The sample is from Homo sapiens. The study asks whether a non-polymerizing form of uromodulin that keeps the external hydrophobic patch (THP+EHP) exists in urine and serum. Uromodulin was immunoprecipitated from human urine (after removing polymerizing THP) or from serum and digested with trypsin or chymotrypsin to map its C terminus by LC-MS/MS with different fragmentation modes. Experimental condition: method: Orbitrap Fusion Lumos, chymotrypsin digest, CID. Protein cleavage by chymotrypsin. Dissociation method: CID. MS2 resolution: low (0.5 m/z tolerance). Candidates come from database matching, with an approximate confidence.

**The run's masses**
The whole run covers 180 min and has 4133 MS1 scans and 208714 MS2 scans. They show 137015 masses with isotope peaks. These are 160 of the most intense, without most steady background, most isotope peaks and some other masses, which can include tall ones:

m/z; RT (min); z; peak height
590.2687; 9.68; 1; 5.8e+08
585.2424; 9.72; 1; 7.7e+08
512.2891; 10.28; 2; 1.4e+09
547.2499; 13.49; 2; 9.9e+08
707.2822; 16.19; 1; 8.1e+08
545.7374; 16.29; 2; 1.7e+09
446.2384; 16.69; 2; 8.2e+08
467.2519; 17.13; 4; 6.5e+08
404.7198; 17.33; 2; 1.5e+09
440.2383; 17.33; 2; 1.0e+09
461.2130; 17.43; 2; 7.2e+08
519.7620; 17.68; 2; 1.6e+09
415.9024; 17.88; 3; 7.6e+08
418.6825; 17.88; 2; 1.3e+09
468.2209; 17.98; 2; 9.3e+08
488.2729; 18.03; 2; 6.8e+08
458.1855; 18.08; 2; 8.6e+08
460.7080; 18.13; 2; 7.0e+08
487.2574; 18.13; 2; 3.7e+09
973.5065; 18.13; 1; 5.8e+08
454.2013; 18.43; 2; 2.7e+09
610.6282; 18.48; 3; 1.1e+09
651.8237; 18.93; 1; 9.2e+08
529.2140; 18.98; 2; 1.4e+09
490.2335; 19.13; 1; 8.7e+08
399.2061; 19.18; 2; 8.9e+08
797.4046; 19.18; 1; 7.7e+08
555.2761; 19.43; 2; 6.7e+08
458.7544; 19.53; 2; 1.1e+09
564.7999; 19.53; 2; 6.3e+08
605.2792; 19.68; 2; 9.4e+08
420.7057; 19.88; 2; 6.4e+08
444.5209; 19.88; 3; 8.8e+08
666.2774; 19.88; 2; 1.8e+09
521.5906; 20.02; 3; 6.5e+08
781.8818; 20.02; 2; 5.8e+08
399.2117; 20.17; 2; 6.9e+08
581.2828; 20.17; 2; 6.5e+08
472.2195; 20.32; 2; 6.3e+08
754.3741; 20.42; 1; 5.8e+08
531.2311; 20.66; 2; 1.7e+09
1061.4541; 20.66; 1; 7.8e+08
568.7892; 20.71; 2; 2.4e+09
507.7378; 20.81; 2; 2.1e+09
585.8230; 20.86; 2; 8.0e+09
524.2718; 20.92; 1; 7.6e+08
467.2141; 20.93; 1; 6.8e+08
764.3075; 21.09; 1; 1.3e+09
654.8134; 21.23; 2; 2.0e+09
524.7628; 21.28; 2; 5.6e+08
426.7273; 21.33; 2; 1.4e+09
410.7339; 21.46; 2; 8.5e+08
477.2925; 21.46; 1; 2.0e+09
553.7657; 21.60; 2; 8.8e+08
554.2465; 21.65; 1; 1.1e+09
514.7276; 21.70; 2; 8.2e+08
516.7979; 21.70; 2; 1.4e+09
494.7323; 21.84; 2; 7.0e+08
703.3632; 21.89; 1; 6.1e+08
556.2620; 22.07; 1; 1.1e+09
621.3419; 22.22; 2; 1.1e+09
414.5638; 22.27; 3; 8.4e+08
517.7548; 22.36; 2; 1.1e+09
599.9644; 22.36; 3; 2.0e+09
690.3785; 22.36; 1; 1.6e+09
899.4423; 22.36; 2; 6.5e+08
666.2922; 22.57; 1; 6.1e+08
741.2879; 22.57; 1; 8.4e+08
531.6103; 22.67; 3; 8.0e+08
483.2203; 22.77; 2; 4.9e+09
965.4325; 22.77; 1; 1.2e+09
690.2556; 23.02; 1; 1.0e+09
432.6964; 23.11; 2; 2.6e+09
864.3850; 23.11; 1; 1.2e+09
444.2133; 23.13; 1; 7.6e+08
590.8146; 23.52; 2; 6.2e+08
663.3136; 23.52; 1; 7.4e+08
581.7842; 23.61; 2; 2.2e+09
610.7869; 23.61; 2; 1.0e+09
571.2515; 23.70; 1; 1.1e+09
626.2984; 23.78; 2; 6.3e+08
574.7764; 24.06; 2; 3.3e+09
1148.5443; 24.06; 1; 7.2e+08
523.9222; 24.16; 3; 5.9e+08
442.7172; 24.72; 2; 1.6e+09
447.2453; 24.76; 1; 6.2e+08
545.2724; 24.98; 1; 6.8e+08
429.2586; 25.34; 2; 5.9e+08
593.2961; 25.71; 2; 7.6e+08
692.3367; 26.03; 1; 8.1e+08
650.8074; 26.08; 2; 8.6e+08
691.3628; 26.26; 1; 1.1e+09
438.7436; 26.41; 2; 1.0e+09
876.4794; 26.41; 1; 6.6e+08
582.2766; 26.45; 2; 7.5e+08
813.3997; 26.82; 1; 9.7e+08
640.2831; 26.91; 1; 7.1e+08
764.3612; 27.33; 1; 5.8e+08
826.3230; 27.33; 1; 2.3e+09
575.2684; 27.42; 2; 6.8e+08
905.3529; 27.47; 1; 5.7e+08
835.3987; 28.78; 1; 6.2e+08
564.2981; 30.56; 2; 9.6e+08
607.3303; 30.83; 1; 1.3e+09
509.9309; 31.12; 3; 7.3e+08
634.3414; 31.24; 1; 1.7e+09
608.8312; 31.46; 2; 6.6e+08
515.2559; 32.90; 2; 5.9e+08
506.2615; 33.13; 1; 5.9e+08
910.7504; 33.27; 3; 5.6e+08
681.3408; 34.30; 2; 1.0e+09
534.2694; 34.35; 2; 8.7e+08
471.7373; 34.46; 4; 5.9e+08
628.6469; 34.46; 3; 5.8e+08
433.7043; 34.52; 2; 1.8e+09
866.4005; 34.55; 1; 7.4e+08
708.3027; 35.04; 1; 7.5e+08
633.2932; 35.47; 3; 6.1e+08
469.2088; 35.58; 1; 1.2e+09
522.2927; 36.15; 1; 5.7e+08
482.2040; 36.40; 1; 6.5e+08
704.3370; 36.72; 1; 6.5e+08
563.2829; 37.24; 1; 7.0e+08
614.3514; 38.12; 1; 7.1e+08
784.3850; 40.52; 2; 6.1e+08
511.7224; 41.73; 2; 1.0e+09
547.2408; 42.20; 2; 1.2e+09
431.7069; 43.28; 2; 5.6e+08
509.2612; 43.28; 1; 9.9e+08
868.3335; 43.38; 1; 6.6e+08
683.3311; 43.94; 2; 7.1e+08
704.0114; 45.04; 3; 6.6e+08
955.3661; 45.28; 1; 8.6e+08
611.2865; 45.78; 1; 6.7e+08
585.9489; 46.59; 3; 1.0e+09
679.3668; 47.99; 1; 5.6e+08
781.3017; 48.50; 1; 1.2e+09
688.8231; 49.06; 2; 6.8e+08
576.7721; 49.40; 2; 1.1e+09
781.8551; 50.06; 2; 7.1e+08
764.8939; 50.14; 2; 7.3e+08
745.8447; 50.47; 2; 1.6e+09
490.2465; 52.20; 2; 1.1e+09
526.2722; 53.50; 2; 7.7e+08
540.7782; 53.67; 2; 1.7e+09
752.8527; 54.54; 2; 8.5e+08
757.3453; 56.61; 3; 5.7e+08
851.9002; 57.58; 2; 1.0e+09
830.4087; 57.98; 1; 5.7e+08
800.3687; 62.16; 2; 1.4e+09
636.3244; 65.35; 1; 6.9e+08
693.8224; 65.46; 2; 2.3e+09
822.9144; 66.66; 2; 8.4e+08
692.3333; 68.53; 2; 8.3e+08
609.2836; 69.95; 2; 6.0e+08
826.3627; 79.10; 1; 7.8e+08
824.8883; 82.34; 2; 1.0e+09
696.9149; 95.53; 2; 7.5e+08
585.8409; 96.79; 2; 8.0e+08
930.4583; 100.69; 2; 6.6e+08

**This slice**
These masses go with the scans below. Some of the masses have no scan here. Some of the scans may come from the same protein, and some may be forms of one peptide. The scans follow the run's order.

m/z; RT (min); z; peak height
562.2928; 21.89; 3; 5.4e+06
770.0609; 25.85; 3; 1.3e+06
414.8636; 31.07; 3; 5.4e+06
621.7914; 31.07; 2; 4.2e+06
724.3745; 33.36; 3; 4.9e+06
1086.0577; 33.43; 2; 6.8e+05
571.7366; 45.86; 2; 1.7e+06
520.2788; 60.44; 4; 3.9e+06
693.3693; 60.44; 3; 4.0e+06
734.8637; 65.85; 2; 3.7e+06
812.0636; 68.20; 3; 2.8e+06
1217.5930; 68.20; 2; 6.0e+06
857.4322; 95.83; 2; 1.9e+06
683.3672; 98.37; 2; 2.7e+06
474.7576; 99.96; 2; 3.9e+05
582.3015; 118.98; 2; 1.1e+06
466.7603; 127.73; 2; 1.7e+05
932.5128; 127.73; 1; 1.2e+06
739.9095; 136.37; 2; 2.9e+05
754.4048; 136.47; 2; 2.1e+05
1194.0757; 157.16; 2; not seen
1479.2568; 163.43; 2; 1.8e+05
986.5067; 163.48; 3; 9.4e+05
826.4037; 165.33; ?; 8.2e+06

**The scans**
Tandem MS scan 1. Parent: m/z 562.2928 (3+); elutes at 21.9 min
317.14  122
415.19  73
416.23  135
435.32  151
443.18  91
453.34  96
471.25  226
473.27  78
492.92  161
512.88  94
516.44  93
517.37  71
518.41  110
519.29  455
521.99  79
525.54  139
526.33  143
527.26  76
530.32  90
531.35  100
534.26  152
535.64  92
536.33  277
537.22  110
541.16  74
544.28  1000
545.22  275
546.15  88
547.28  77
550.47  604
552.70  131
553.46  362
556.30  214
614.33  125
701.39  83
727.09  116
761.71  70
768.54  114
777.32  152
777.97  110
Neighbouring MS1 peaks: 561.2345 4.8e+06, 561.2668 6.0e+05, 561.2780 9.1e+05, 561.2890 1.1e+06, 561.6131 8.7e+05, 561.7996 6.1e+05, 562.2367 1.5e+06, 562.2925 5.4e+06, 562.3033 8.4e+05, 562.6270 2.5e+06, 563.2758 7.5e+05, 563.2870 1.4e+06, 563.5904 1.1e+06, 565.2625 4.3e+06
Rank 1: TARPVQDTDSPRQTL (99%)
Peaks accounted for:
614.33 → y5
701.39 → y6 +S
525.54 → b5
768.54 → b7 +QD
435.32 → b8++ +T
492.92 → b9++ +D
536.33 → b10++ +S
727.09 → b13++ +PRQ

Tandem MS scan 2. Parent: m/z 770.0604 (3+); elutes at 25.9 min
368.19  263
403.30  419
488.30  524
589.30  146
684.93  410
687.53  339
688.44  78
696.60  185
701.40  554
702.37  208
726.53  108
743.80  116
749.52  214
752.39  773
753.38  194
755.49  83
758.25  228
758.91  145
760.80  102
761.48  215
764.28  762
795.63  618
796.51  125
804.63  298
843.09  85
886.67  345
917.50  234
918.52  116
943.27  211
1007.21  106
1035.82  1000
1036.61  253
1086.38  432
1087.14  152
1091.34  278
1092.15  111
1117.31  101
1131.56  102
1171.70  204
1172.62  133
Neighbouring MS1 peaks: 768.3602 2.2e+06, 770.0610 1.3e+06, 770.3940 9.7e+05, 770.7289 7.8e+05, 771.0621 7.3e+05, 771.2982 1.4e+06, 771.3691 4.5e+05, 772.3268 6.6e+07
Rank 1: HTGQISTARPVQDTDSPRQTL (90%)
Peaks accounted for:
701.40 → y6
917.50 → y8 +TD
843.09 → y15++
886.67 → y16++ +S
943.27 → y17++ +I
1007.21 → y18++ +Q
1035.82 → y19++ +G
1086.38 → y20++ +T
696.60 → b13++
804.63 → b15++ +TD
726.53 → b20+++
687.53 → b13-H2O++
795.63 → b15-H2O++
764.28 → parent-H2O+++
702.37 → y6 isotope
918.52 → y8 isotope

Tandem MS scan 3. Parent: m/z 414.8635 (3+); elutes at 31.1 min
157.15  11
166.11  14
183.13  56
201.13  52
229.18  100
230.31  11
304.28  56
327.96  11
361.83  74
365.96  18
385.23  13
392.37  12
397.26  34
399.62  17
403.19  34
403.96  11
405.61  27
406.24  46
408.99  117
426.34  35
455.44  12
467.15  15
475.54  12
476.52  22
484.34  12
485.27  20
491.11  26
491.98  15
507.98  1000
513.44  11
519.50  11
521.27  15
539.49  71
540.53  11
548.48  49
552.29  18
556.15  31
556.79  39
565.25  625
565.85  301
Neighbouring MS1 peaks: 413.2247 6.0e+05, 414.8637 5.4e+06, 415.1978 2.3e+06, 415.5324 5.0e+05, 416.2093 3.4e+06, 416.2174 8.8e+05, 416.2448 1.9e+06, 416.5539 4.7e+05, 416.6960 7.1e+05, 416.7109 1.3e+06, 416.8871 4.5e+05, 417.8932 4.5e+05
Rank 1: LDYEDRREF (99%)
Peaks accounted for:
304.28 → y4++
361.83 → y5++ +D
426.34 → y6++ +E
507.98 → y7++ +Y
565.25 → y8++ +D
229.18 → b2 +LD
539.49 → b8++
201.13 → a2
408.99 → parent-H2O+++

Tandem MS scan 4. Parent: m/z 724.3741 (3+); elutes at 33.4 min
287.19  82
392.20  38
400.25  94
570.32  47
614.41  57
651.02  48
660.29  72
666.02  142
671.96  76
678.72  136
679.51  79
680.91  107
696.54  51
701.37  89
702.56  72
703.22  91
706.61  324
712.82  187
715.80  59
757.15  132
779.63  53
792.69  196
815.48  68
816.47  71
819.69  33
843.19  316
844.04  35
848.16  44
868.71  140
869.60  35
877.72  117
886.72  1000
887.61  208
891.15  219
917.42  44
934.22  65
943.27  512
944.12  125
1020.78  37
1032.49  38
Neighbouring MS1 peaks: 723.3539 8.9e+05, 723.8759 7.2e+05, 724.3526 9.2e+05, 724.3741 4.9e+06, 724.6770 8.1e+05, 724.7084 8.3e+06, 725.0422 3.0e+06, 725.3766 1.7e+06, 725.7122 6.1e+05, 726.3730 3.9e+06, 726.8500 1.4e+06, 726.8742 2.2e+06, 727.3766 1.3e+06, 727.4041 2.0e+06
Relative to scan 2, the neutral mass is about 137.06 Da lighter. Recurring here: scan 2's y6, y8, y15++, y16++ and y17++. Moved by the same mass, divided by the ion's charge: that scan's b20+++ to 680.91 (b19+++ here).
Rank 1: TGQISTARPVQDTDSPRQTL (99%)
Peaks accounted for:
614.41 → y5
701.37 → y6 +S
816.47 → y7 +D
917.42 → y8 +T
1032.49 → y9 +D
757.15 → y13++
792.69 → y14++ +A
843.19 → y15++ +T
886.72 → y16++ +S
943.27 → y17++ +I
287.19 → b3 +TGQ
400.25 → b4 +I
815.48 → b8
779.63 → b15++
1020.78 → b19++
680.91 → b19+++
877.72 → y16-H2O++
934.22 → y17-H2O++
678.72 → b13++ or y12++

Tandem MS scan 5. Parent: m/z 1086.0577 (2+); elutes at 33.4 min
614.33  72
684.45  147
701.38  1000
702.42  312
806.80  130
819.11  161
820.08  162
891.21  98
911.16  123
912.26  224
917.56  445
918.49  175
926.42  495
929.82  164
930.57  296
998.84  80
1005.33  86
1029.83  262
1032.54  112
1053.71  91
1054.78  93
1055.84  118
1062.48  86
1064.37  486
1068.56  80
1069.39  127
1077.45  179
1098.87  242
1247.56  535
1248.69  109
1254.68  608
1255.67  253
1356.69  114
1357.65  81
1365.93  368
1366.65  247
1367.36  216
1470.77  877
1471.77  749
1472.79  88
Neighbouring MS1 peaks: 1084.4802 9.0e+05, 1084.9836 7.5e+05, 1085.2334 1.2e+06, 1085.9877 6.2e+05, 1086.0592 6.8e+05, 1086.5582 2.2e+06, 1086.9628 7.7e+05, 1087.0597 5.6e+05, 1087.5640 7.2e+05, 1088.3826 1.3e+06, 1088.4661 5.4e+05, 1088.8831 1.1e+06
The same neutral mass as scan 4, at another charge and at about the same time. Recurring here: that scan's y5, y6, y8 and y9.
Rank 1: TGQISTARPVQDTDSPRQTL (90%)
Peaks accounted for:
614.33 → y5
701.38 → y6 +S
917.56 → y8 +TD
1032.54 → y9 +D
1356.69 → y12 +PVQ
1254.68 → b12
1470.77 → b14 +TD
684.45 → y6-NH3
702.42 → y6 isotope
918.49 → y8 isotope
1255.67 → b12 isotope
1357.65 → y12 isotope
1471.77 → b14 isotope

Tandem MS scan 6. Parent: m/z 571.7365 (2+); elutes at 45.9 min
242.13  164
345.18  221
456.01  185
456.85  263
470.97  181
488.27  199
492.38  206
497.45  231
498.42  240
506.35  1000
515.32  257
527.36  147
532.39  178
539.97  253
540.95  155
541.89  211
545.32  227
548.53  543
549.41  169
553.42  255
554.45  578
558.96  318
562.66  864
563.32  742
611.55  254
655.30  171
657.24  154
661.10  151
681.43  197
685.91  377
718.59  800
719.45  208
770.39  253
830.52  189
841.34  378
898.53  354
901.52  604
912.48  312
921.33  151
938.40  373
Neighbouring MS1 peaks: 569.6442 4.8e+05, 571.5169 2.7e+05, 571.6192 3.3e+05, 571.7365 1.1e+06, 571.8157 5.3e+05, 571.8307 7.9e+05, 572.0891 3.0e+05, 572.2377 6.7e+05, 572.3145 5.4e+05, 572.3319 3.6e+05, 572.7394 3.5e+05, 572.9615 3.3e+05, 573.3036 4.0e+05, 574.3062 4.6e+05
Rank 1: WDADAGHNAW (99%)
Peaks accounted for:
527.36 → y4
655.30 → y6 +AG
770.39 → y7 +D
841.34 → y8 +A
488.27 → b4
938.40 → b9
921.33 → b9-NH3
345.18 → a3
562.66 → parent-H2O++

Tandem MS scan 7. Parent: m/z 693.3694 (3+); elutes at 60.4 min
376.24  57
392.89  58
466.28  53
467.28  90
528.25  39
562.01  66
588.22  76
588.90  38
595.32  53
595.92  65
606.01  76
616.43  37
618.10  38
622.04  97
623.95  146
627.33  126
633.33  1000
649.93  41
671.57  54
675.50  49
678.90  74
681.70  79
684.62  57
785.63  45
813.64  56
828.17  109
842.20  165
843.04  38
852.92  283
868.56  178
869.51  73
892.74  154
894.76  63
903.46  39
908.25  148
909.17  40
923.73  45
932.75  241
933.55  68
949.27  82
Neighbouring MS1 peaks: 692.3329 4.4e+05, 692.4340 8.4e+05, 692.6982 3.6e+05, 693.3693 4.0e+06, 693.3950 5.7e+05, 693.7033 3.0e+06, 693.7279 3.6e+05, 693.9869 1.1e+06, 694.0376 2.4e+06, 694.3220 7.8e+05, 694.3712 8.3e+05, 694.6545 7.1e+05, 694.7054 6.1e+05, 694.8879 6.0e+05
Rank 1: TIKGRLDFEDTKLHEIY (99%)
Peaks accounted for:
903.46 → y7
868.56 → y14++
932.75 → y15++ +K
622.04 → y15+++
466.28 → b8++
828.17 → b14++
892.74 → b15++ +E
949.27 → b16++ +I
633.33 → b16+++

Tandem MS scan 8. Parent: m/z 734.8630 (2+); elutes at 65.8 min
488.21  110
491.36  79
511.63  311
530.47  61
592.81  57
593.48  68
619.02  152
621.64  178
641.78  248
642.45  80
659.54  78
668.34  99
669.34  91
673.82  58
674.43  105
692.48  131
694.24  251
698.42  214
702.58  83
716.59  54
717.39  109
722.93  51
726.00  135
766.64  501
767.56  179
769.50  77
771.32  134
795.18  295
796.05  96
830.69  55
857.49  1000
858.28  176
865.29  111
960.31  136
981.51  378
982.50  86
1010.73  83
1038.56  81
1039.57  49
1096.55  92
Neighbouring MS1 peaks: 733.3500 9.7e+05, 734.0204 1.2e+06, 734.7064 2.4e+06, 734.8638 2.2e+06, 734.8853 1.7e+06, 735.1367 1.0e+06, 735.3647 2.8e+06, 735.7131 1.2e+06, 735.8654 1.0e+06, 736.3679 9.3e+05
Rank 1: SVWDPDAPQNARL (99%)
Peaks accounted for:
698.42 → y6
769.50 → y7 +A
981.51 → y9 +PD
491.36 → y9++
1096.55 → y10 +D
641.78 → y11++ +W
488.21 → b4
771.32 → b7 +PDA
726.00 → parent-H2O++
982.50 → y9 isotope

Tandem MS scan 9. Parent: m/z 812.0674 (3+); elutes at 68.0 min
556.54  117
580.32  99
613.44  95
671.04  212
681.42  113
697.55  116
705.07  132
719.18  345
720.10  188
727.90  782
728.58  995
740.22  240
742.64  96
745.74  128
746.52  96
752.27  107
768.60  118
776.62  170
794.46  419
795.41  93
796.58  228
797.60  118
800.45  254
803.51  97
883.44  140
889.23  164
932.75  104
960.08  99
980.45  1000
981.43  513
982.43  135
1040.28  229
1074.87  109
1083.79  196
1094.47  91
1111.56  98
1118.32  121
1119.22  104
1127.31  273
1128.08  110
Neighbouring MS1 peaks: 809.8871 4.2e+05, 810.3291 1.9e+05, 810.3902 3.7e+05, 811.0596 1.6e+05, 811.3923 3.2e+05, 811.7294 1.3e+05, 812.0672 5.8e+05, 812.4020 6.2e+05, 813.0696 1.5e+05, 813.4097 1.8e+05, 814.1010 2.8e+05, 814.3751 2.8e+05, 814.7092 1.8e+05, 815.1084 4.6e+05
Rank 1: TIVRVQVSDINDNPPQSSQSSY (99%)
Peaks accounted for:
883.44 → y8
980.45 → y9 +P
1094.47 → y10 +N
697.55 → b6
796.58 → b7 +V
556.54 → b10++ +SDI
613.44 → b11++ +N
671.04 → b12++ +D
727.90 → b13++ +N
776.62 → b14++ +P
889.23 → b16++ +PQ
932.75 → b17++ +S
1040.28 → b19++ +SQ
1083.79 → b20++ +S
1127.31 → b21++ +S
768.60 → a7
797.60 → b7 isotope
981.43 → y9 isotope

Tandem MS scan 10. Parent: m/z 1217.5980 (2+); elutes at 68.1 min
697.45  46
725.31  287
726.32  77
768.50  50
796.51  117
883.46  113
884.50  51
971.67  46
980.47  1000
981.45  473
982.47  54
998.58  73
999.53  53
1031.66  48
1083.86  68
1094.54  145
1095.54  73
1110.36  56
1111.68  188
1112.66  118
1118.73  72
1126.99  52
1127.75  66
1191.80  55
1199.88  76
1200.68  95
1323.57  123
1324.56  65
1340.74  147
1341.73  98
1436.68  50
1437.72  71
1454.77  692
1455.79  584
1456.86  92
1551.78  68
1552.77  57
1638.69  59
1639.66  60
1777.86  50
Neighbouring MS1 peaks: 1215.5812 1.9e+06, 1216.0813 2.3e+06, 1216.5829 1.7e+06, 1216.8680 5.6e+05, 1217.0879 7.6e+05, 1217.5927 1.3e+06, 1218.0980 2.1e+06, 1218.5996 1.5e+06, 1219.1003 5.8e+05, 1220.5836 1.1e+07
The same neutral mass as scan 9, at another charge and at about the same time. Shared peaks include that scan's b6, b7, y9 and y10.
Rank 1: TIVRVQVSDINDNPPQSSQSSY (99%)
Peaks accounted for:
980.47 → y9
1094.54 → y10 +N
1323.57 → y12 +ND
1638.69 → y15 +SDI
697.45 → b6
796.51 → b7 +V
998.58 → b9 +SD
1111.68 → b10 +I
1340.74 → b12 +ND
1454.77 → b13 +N
1437.72 → b13-NH3
768.50 → a7
883.46 → y8 or b8
981.45 → y9 isotope
999.53 → b9 isotope
1095.54 → y10 isotope
1112.66 → b10 isotope
1324.56 → y12 isotope
1341.73 → b12 isotope
1455.79 → b13 isotope
1639.66 → y15 isotope

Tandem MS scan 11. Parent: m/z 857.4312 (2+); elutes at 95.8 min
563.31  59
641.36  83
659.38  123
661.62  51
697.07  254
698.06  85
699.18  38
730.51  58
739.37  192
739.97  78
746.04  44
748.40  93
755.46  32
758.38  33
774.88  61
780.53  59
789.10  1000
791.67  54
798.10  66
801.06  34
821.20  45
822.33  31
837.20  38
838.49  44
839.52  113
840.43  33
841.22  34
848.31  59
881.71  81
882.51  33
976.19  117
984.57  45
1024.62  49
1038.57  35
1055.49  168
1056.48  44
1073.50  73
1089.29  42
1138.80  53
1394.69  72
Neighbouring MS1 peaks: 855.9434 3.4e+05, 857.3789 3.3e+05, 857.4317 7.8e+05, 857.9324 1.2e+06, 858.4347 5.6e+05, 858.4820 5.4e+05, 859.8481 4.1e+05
Rank 1: VEVVDVNDNAPEITVT (90%)
Peaks accounted for:
659.38 → y6
730.51 → y7 +A
1073.50 → y10 +NDN
641.36 → b6
755.46 → b7 +N
984.57 → b9 +DN
1055.49 → b10 +A
1394.69 → b13 +PEI
1038.57 → b10-NH3

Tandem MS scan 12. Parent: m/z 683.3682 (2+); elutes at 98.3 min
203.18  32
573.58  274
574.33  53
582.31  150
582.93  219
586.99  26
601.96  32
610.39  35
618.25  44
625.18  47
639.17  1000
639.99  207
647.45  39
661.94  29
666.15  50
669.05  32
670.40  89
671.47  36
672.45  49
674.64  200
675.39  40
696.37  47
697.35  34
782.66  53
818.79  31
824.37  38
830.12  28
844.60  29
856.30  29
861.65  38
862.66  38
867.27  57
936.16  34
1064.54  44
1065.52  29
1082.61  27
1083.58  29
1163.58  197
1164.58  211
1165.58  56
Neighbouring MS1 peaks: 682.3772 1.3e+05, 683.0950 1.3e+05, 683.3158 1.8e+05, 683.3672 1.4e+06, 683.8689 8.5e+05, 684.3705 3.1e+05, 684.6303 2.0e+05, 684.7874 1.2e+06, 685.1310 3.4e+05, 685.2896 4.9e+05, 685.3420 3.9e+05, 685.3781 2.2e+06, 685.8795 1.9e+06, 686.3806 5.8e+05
Rank 1: SPVPEDAPLGTVIA (99%)
Peaks accounted for:
203.18 → y2 +IA
670.40 → y7
1082.61 → y11
625.18 → b6
696.37 → b7 +A
1163.58 → b12
674.64 → parent-H2O++
671.47 → y7 isotope

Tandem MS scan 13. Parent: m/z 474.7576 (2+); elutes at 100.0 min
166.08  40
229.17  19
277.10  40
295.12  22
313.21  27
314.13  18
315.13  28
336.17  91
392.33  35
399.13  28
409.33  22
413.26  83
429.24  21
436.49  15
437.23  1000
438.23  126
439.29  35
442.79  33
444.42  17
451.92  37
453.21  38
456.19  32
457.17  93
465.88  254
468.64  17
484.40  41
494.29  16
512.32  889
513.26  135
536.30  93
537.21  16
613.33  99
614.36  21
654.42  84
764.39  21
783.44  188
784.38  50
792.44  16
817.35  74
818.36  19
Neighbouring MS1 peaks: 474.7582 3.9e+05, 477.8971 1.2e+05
Rank 1: ALDLVTGM(ox)L (99%)
Peaks accounted for:
336.17 → y3 +GM(ox)L
437.23 → y4 +T
536.30 → y5 +V
764.39 → y7 +DL
413.26 → b4
512.32 → b5 +V
613.33 → b6 +T
817.35 → b8 +GM(ox)
494.29 → b5-H2O
484.40 → a5
465.88 → parent-H2O++
438.23 → y4 isotope
513.26 → b5 isotope
537.21 → y5 isotope
614.36 → b6 isotope
818.36 → b8 isotope

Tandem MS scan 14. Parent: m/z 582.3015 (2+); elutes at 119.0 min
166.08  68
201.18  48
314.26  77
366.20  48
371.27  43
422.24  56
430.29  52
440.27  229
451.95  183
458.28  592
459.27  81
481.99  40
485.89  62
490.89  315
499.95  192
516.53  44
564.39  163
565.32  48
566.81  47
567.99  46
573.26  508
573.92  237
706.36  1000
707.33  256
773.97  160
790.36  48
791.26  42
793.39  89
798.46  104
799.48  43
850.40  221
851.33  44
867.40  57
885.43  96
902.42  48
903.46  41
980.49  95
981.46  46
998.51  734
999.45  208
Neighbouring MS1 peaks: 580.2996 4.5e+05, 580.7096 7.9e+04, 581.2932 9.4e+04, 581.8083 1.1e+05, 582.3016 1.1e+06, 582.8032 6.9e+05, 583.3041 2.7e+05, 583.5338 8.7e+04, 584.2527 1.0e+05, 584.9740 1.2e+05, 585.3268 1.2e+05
Rank 1: SLLGSPN(deam)QSLF (80%) / SLLGSPNQ(deam)SLF (20%)
Fragments explained for the leading candidate:
166.08 → y1 +F
366.20 → y3 +SL
706.36 → y6 +PN(deam)Q
793.39 → y7 +S
850.40 → y8 +G
201.18 → b2 +SL
314.26 → b3 +L
371.27 → b4 +G
458.28 → b5 +S
798.46 → b8 +PN(deam)Q
885.43 → b9 +S
998.51 → b10 +L
440.27 → b5-H2O
867.40 → b9-H2O
980.49 → b10-H2O
430.29 → a5
573.26 → parent-H2O++
459.27 → b5 isotope
707.33 → y6 isotope
799.48 → b8 isotope
851.33 → y8 isotope
999.45 → b10 isotope

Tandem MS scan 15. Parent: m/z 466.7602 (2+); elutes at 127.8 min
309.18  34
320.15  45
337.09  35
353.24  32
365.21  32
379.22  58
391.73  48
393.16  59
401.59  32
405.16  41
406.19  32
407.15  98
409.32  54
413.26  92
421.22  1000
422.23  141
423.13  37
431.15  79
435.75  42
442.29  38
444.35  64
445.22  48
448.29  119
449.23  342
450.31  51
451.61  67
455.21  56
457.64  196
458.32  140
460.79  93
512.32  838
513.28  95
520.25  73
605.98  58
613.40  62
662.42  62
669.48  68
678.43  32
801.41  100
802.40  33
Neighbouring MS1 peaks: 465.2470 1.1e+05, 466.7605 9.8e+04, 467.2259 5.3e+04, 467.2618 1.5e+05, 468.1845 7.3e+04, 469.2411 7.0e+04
Relative to scan 13, the neutral mass is about 15.99 Da lighter. Shared peaks include scan 13's b4, b5 and b6. Shifted by that mass: that scan's b8 to 801.41, y3 to 320.15, y4 to 421.22, y5 to 520.25.
Rank 1: ALDLVTGML (99%)
Peaks accounted for:
320.15 → y3 +GML
421.22 → y4 +T
520.25 → y5 +V
413.26 → b4
512.32 → b5 +V
613.40 → b6 +T
801.41 → b8 +GM
457.64 → parent-H2O++
422.23 → y4 isotope
513.28 → b5 isotope
802.40 → b8 isotope

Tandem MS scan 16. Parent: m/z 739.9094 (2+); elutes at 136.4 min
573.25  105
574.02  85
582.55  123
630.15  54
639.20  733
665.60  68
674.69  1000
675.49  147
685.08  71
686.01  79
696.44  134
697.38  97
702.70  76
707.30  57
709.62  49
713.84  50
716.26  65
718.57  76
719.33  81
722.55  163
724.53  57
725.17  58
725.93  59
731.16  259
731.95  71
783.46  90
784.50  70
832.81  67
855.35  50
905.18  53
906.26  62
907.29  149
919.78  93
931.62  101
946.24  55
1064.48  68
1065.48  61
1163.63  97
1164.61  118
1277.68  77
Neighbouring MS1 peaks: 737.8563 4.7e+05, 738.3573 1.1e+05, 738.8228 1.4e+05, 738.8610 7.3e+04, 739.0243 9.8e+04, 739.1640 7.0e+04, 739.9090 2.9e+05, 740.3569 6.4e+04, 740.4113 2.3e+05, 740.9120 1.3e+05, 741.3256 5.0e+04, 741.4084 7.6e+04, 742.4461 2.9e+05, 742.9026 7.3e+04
Compared with scan 12, this peptide measures about 113.08 Da heavier. The peaks in common include that scan's b7 and b12. Moved by the same mass: scan 12's y7 to 783.46 (y8 here).
Rank 1: SPVPEDAPLGTVIAL (90%)
Peaks accounted for:
573.25 → y6
783.46 → y8 +PL
696.44 → b7
906.26 → b9 +PL
1064.48 → b11 +GT
1163.63 → b12 +V
731.16 → parent-H2O++

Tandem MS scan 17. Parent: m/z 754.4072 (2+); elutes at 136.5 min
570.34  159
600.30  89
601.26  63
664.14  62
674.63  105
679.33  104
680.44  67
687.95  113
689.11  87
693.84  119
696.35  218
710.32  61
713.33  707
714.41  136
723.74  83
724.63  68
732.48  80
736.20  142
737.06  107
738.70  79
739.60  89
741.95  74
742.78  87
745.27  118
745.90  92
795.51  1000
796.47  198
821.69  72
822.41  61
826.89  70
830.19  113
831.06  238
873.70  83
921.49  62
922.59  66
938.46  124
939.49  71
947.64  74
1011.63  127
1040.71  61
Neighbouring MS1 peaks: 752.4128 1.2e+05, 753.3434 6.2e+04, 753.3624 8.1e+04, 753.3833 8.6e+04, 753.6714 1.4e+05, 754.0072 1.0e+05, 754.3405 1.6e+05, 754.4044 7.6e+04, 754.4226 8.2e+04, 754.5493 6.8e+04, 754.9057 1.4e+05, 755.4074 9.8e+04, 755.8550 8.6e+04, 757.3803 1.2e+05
Rank 1: IEENNLPGAPILN(deam)L (55%)
Peaks accounted for:
570.34 → y5
795.51 → y8 +PGA
600.30 → b5
713.33 → b6 +L
938.46 → b9 +PGA
696.35 → b6-NH3
921.49 → b9-NH3
745.27 → parent-H2O++
714.41 → b6 isotope
796.47 → y8 isotope
939.49 → b9 isotope

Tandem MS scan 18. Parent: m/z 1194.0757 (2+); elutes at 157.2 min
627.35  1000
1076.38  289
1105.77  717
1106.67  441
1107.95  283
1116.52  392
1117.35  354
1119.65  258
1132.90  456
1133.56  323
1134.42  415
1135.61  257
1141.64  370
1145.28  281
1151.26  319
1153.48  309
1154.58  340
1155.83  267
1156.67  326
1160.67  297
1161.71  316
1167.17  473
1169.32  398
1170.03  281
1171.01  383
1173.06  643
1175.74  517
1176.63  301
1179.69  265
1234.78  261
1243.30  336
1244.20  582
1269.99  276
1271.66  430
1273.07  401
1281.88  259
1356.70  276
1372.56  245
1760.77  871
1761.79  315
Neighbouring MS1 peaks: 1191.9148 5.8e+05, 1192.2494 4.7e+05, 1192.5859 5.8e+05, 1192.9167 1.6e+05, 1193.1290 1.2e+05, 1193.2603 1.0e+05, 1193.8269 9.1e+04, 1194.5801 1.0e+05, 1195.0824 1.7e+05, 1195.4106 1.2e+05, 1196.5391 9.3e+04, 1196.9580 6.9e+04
Rank 1: SVTDLDAGENGLVTC(cam)EVPPGLPF (60%)
Peaks accounted for:
627.35 → y6
1116.52 → y10
1271.66 → b13
1372.56 → b14 +T
1760.77 → b17 +C(cam)EV
1154.58 → b12-H2O
1761.79 → b17 isotope

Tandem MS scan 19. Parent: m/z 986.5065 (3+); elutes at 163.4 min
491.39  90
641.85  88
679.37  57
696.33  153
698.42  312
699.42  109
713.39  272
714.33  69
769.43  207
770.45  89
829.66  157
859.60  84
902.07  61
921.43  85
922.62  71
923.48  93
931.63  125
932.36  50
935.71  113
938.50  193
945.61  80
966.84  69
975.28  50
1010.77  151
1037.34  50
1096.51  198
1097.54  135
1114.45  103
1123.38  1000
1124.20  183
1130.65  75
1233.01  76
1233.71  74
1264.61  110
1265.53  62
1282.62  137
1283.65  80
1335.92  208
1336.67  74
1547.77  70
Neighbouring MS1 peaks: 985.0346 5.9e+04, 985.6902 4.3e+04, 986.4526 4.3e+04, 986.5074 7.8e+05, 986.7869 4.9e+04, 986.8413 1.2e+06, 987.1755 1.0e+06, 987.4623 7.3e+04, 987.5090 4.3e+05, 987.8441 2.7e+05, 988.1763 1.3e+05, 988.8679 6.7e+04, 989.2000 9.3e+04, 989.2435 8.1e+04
Compared with scan 8, the neutral mass is about 1488.79 Da heavier. The peaks in common include scan 8's y6, y7, y9++, y10 and y11++.
Rank 1: IEENNLPGAPILN(deam)LSVWDPDAPQNARL (80%)
Peaks accounted for:
698.42 → y6
769.43 → y7 +A
491.39 → y9++ +PD
1096.51 → y10 +D
1282.62 → y11 +W
641.85 → y11++
1010.77 → y18++
1123.38 → y21++ +PGA
713.39 → b6
938.50 → b9 +PGA
931.63 → b17++
1335.92 → b25++
1264.61 → y11-H2O
696.33 → b6-NH3
921.43 → b9-NH3
829.66 → b16-H2O++
1233.71 → a12
699.42 → y6 isotope
714.33 → b6 isotope
770.45 → y7 isotope
1097.54 → y10 isotope
1265.53 → y11-H2O isotope
1283.65 → y11 isotope

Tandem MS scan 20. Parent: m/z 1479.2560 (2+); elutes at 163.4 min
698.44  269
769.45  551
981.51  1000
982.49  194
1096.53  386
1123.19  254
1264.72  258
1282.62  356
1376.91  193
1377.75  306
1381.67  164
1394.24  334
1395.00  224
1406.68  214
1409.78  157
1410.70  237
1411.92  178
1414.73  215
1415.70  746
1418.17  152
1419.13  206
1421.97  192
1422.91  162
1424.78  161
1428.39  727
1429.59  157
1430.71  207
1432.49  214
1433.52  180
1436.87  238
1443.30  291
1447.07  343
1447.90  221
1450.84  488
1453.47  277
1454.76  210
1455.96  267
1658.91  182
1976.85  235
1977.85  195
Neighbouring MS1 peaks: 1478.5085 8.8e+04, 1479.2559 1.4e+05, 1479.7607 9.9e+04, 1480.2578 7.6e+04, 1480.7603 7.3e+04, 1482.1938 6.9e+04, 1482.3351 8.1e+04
Compared with scan 8, the neutral mass is about 1488.79 Da heavier. Recurring here: that scan's y6, y7, y9 and y10. Shifted by that mass: scan 8's b4 to 1976.85 (b18 here).
Rank 1: IEENNLPGAPILN(deam)LSVWDPDAPQNARL (75%) / IEENN(deam)LPGAPILNLSVWDPDAPQNARL (5%)
Fragments explained for the leading candidate:
698.44 → y6
769.45 → y7 +A
981.51 → y9 +PD
1096.53 → y10 +D
1282.62 → y11 +W
1381.67 → y12 +V
1123.19 → y21++
1976.85 → b18
1658.91 → b16-NH3
982.49 → y9 isotope
1977.85 → b18 isotope

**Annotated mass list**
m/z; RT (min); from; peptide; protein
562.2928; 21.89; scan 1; TARPVQDTDSPRQTL; PCDHGC3
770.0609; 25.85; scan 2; HTGQISTARPVQDTDSPRQTL; PCDHGC3
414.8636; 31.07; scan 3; LDYEDRREF; PCDHGC3
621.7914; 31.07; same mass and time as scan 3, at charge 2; LDYEDRREF; PCDHGC3
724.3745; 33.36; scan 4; TGQISTARPVQDTDSPRQTL; PCDHGC3
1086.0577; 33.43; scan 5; TGQISTARPVQDTDSPRQTL; PCDHGC3
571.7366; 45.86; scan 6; WDADAGHNAW; PCDHGC3
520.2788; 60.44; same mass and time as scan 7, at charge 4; TIKGRLDFEDTKLHEIY; PCDHGC3
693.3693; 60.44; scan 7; TIKGRLDFEDTKLHEIY; PCDHGC3
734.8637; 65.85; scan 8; SVWDPDAPQNARL; PCDHGC3
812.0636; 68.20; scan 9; TIVRVQVSDINDNPPQSSQSSY; PCDHGC3
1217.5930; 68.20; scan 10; TIVRVQVSDINDNPPQSSQSSY; PCDHGC3
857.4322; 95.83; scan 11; VEVVDVNDNAPEITVT; PCDHGC3
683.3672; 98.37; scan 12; SPVPEDAPLGTVIA; PCDHGC3
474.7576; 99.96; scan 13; ALDLVTGM(ox)L; PCDHGC3
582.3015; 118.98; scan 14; SLLGSPN(deam)QSLF (site uncertain); PCDHGC3
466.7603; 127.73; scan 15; ALDLVTGML; PCDHGC3
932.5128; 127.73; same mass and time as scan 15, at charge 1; ALDLVTGML; PCDHGC3
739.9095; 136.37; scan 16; SPVPEDAPLGTVIAL; PCDHGC3
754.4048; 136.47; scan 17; IEENNLPGAPILN(deam)L (uncertain); PCDHGC3, if the peptide is right
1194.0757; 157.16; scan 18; SVTDLDAGENGLVTC(cam)EVPPGLPF (uncertain); PCDHGC3, if the peptide is right
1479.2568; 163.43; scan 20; IEENNLPGAPILN(deam)LSVWDPDAPQNARL (uncertain); PCDHGC3, if the peptide is right
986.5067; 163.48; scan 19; IEENNLPGAPILN(deam)LSVWDPDAPQNARL (uncertain); PCDHGC3, if the peptide is right
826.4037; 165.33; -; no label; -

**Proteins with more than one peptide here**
- Scans 1, 2, 3, 4, 5, 6, 7, 8, 9, 10, 11, 12, 13, 14, 15 and 16: 13 peptides of Protocadherin gamma-C3 (PCDHGC3, Q9UN70). These scans cover residues 296-321, 340-355, 359-373, 441-462, 480-492, 525-533, 596-605, 609-619 and 624-644 of its 934 residues. Scans 17, 18, 19 and 20 may belong here too.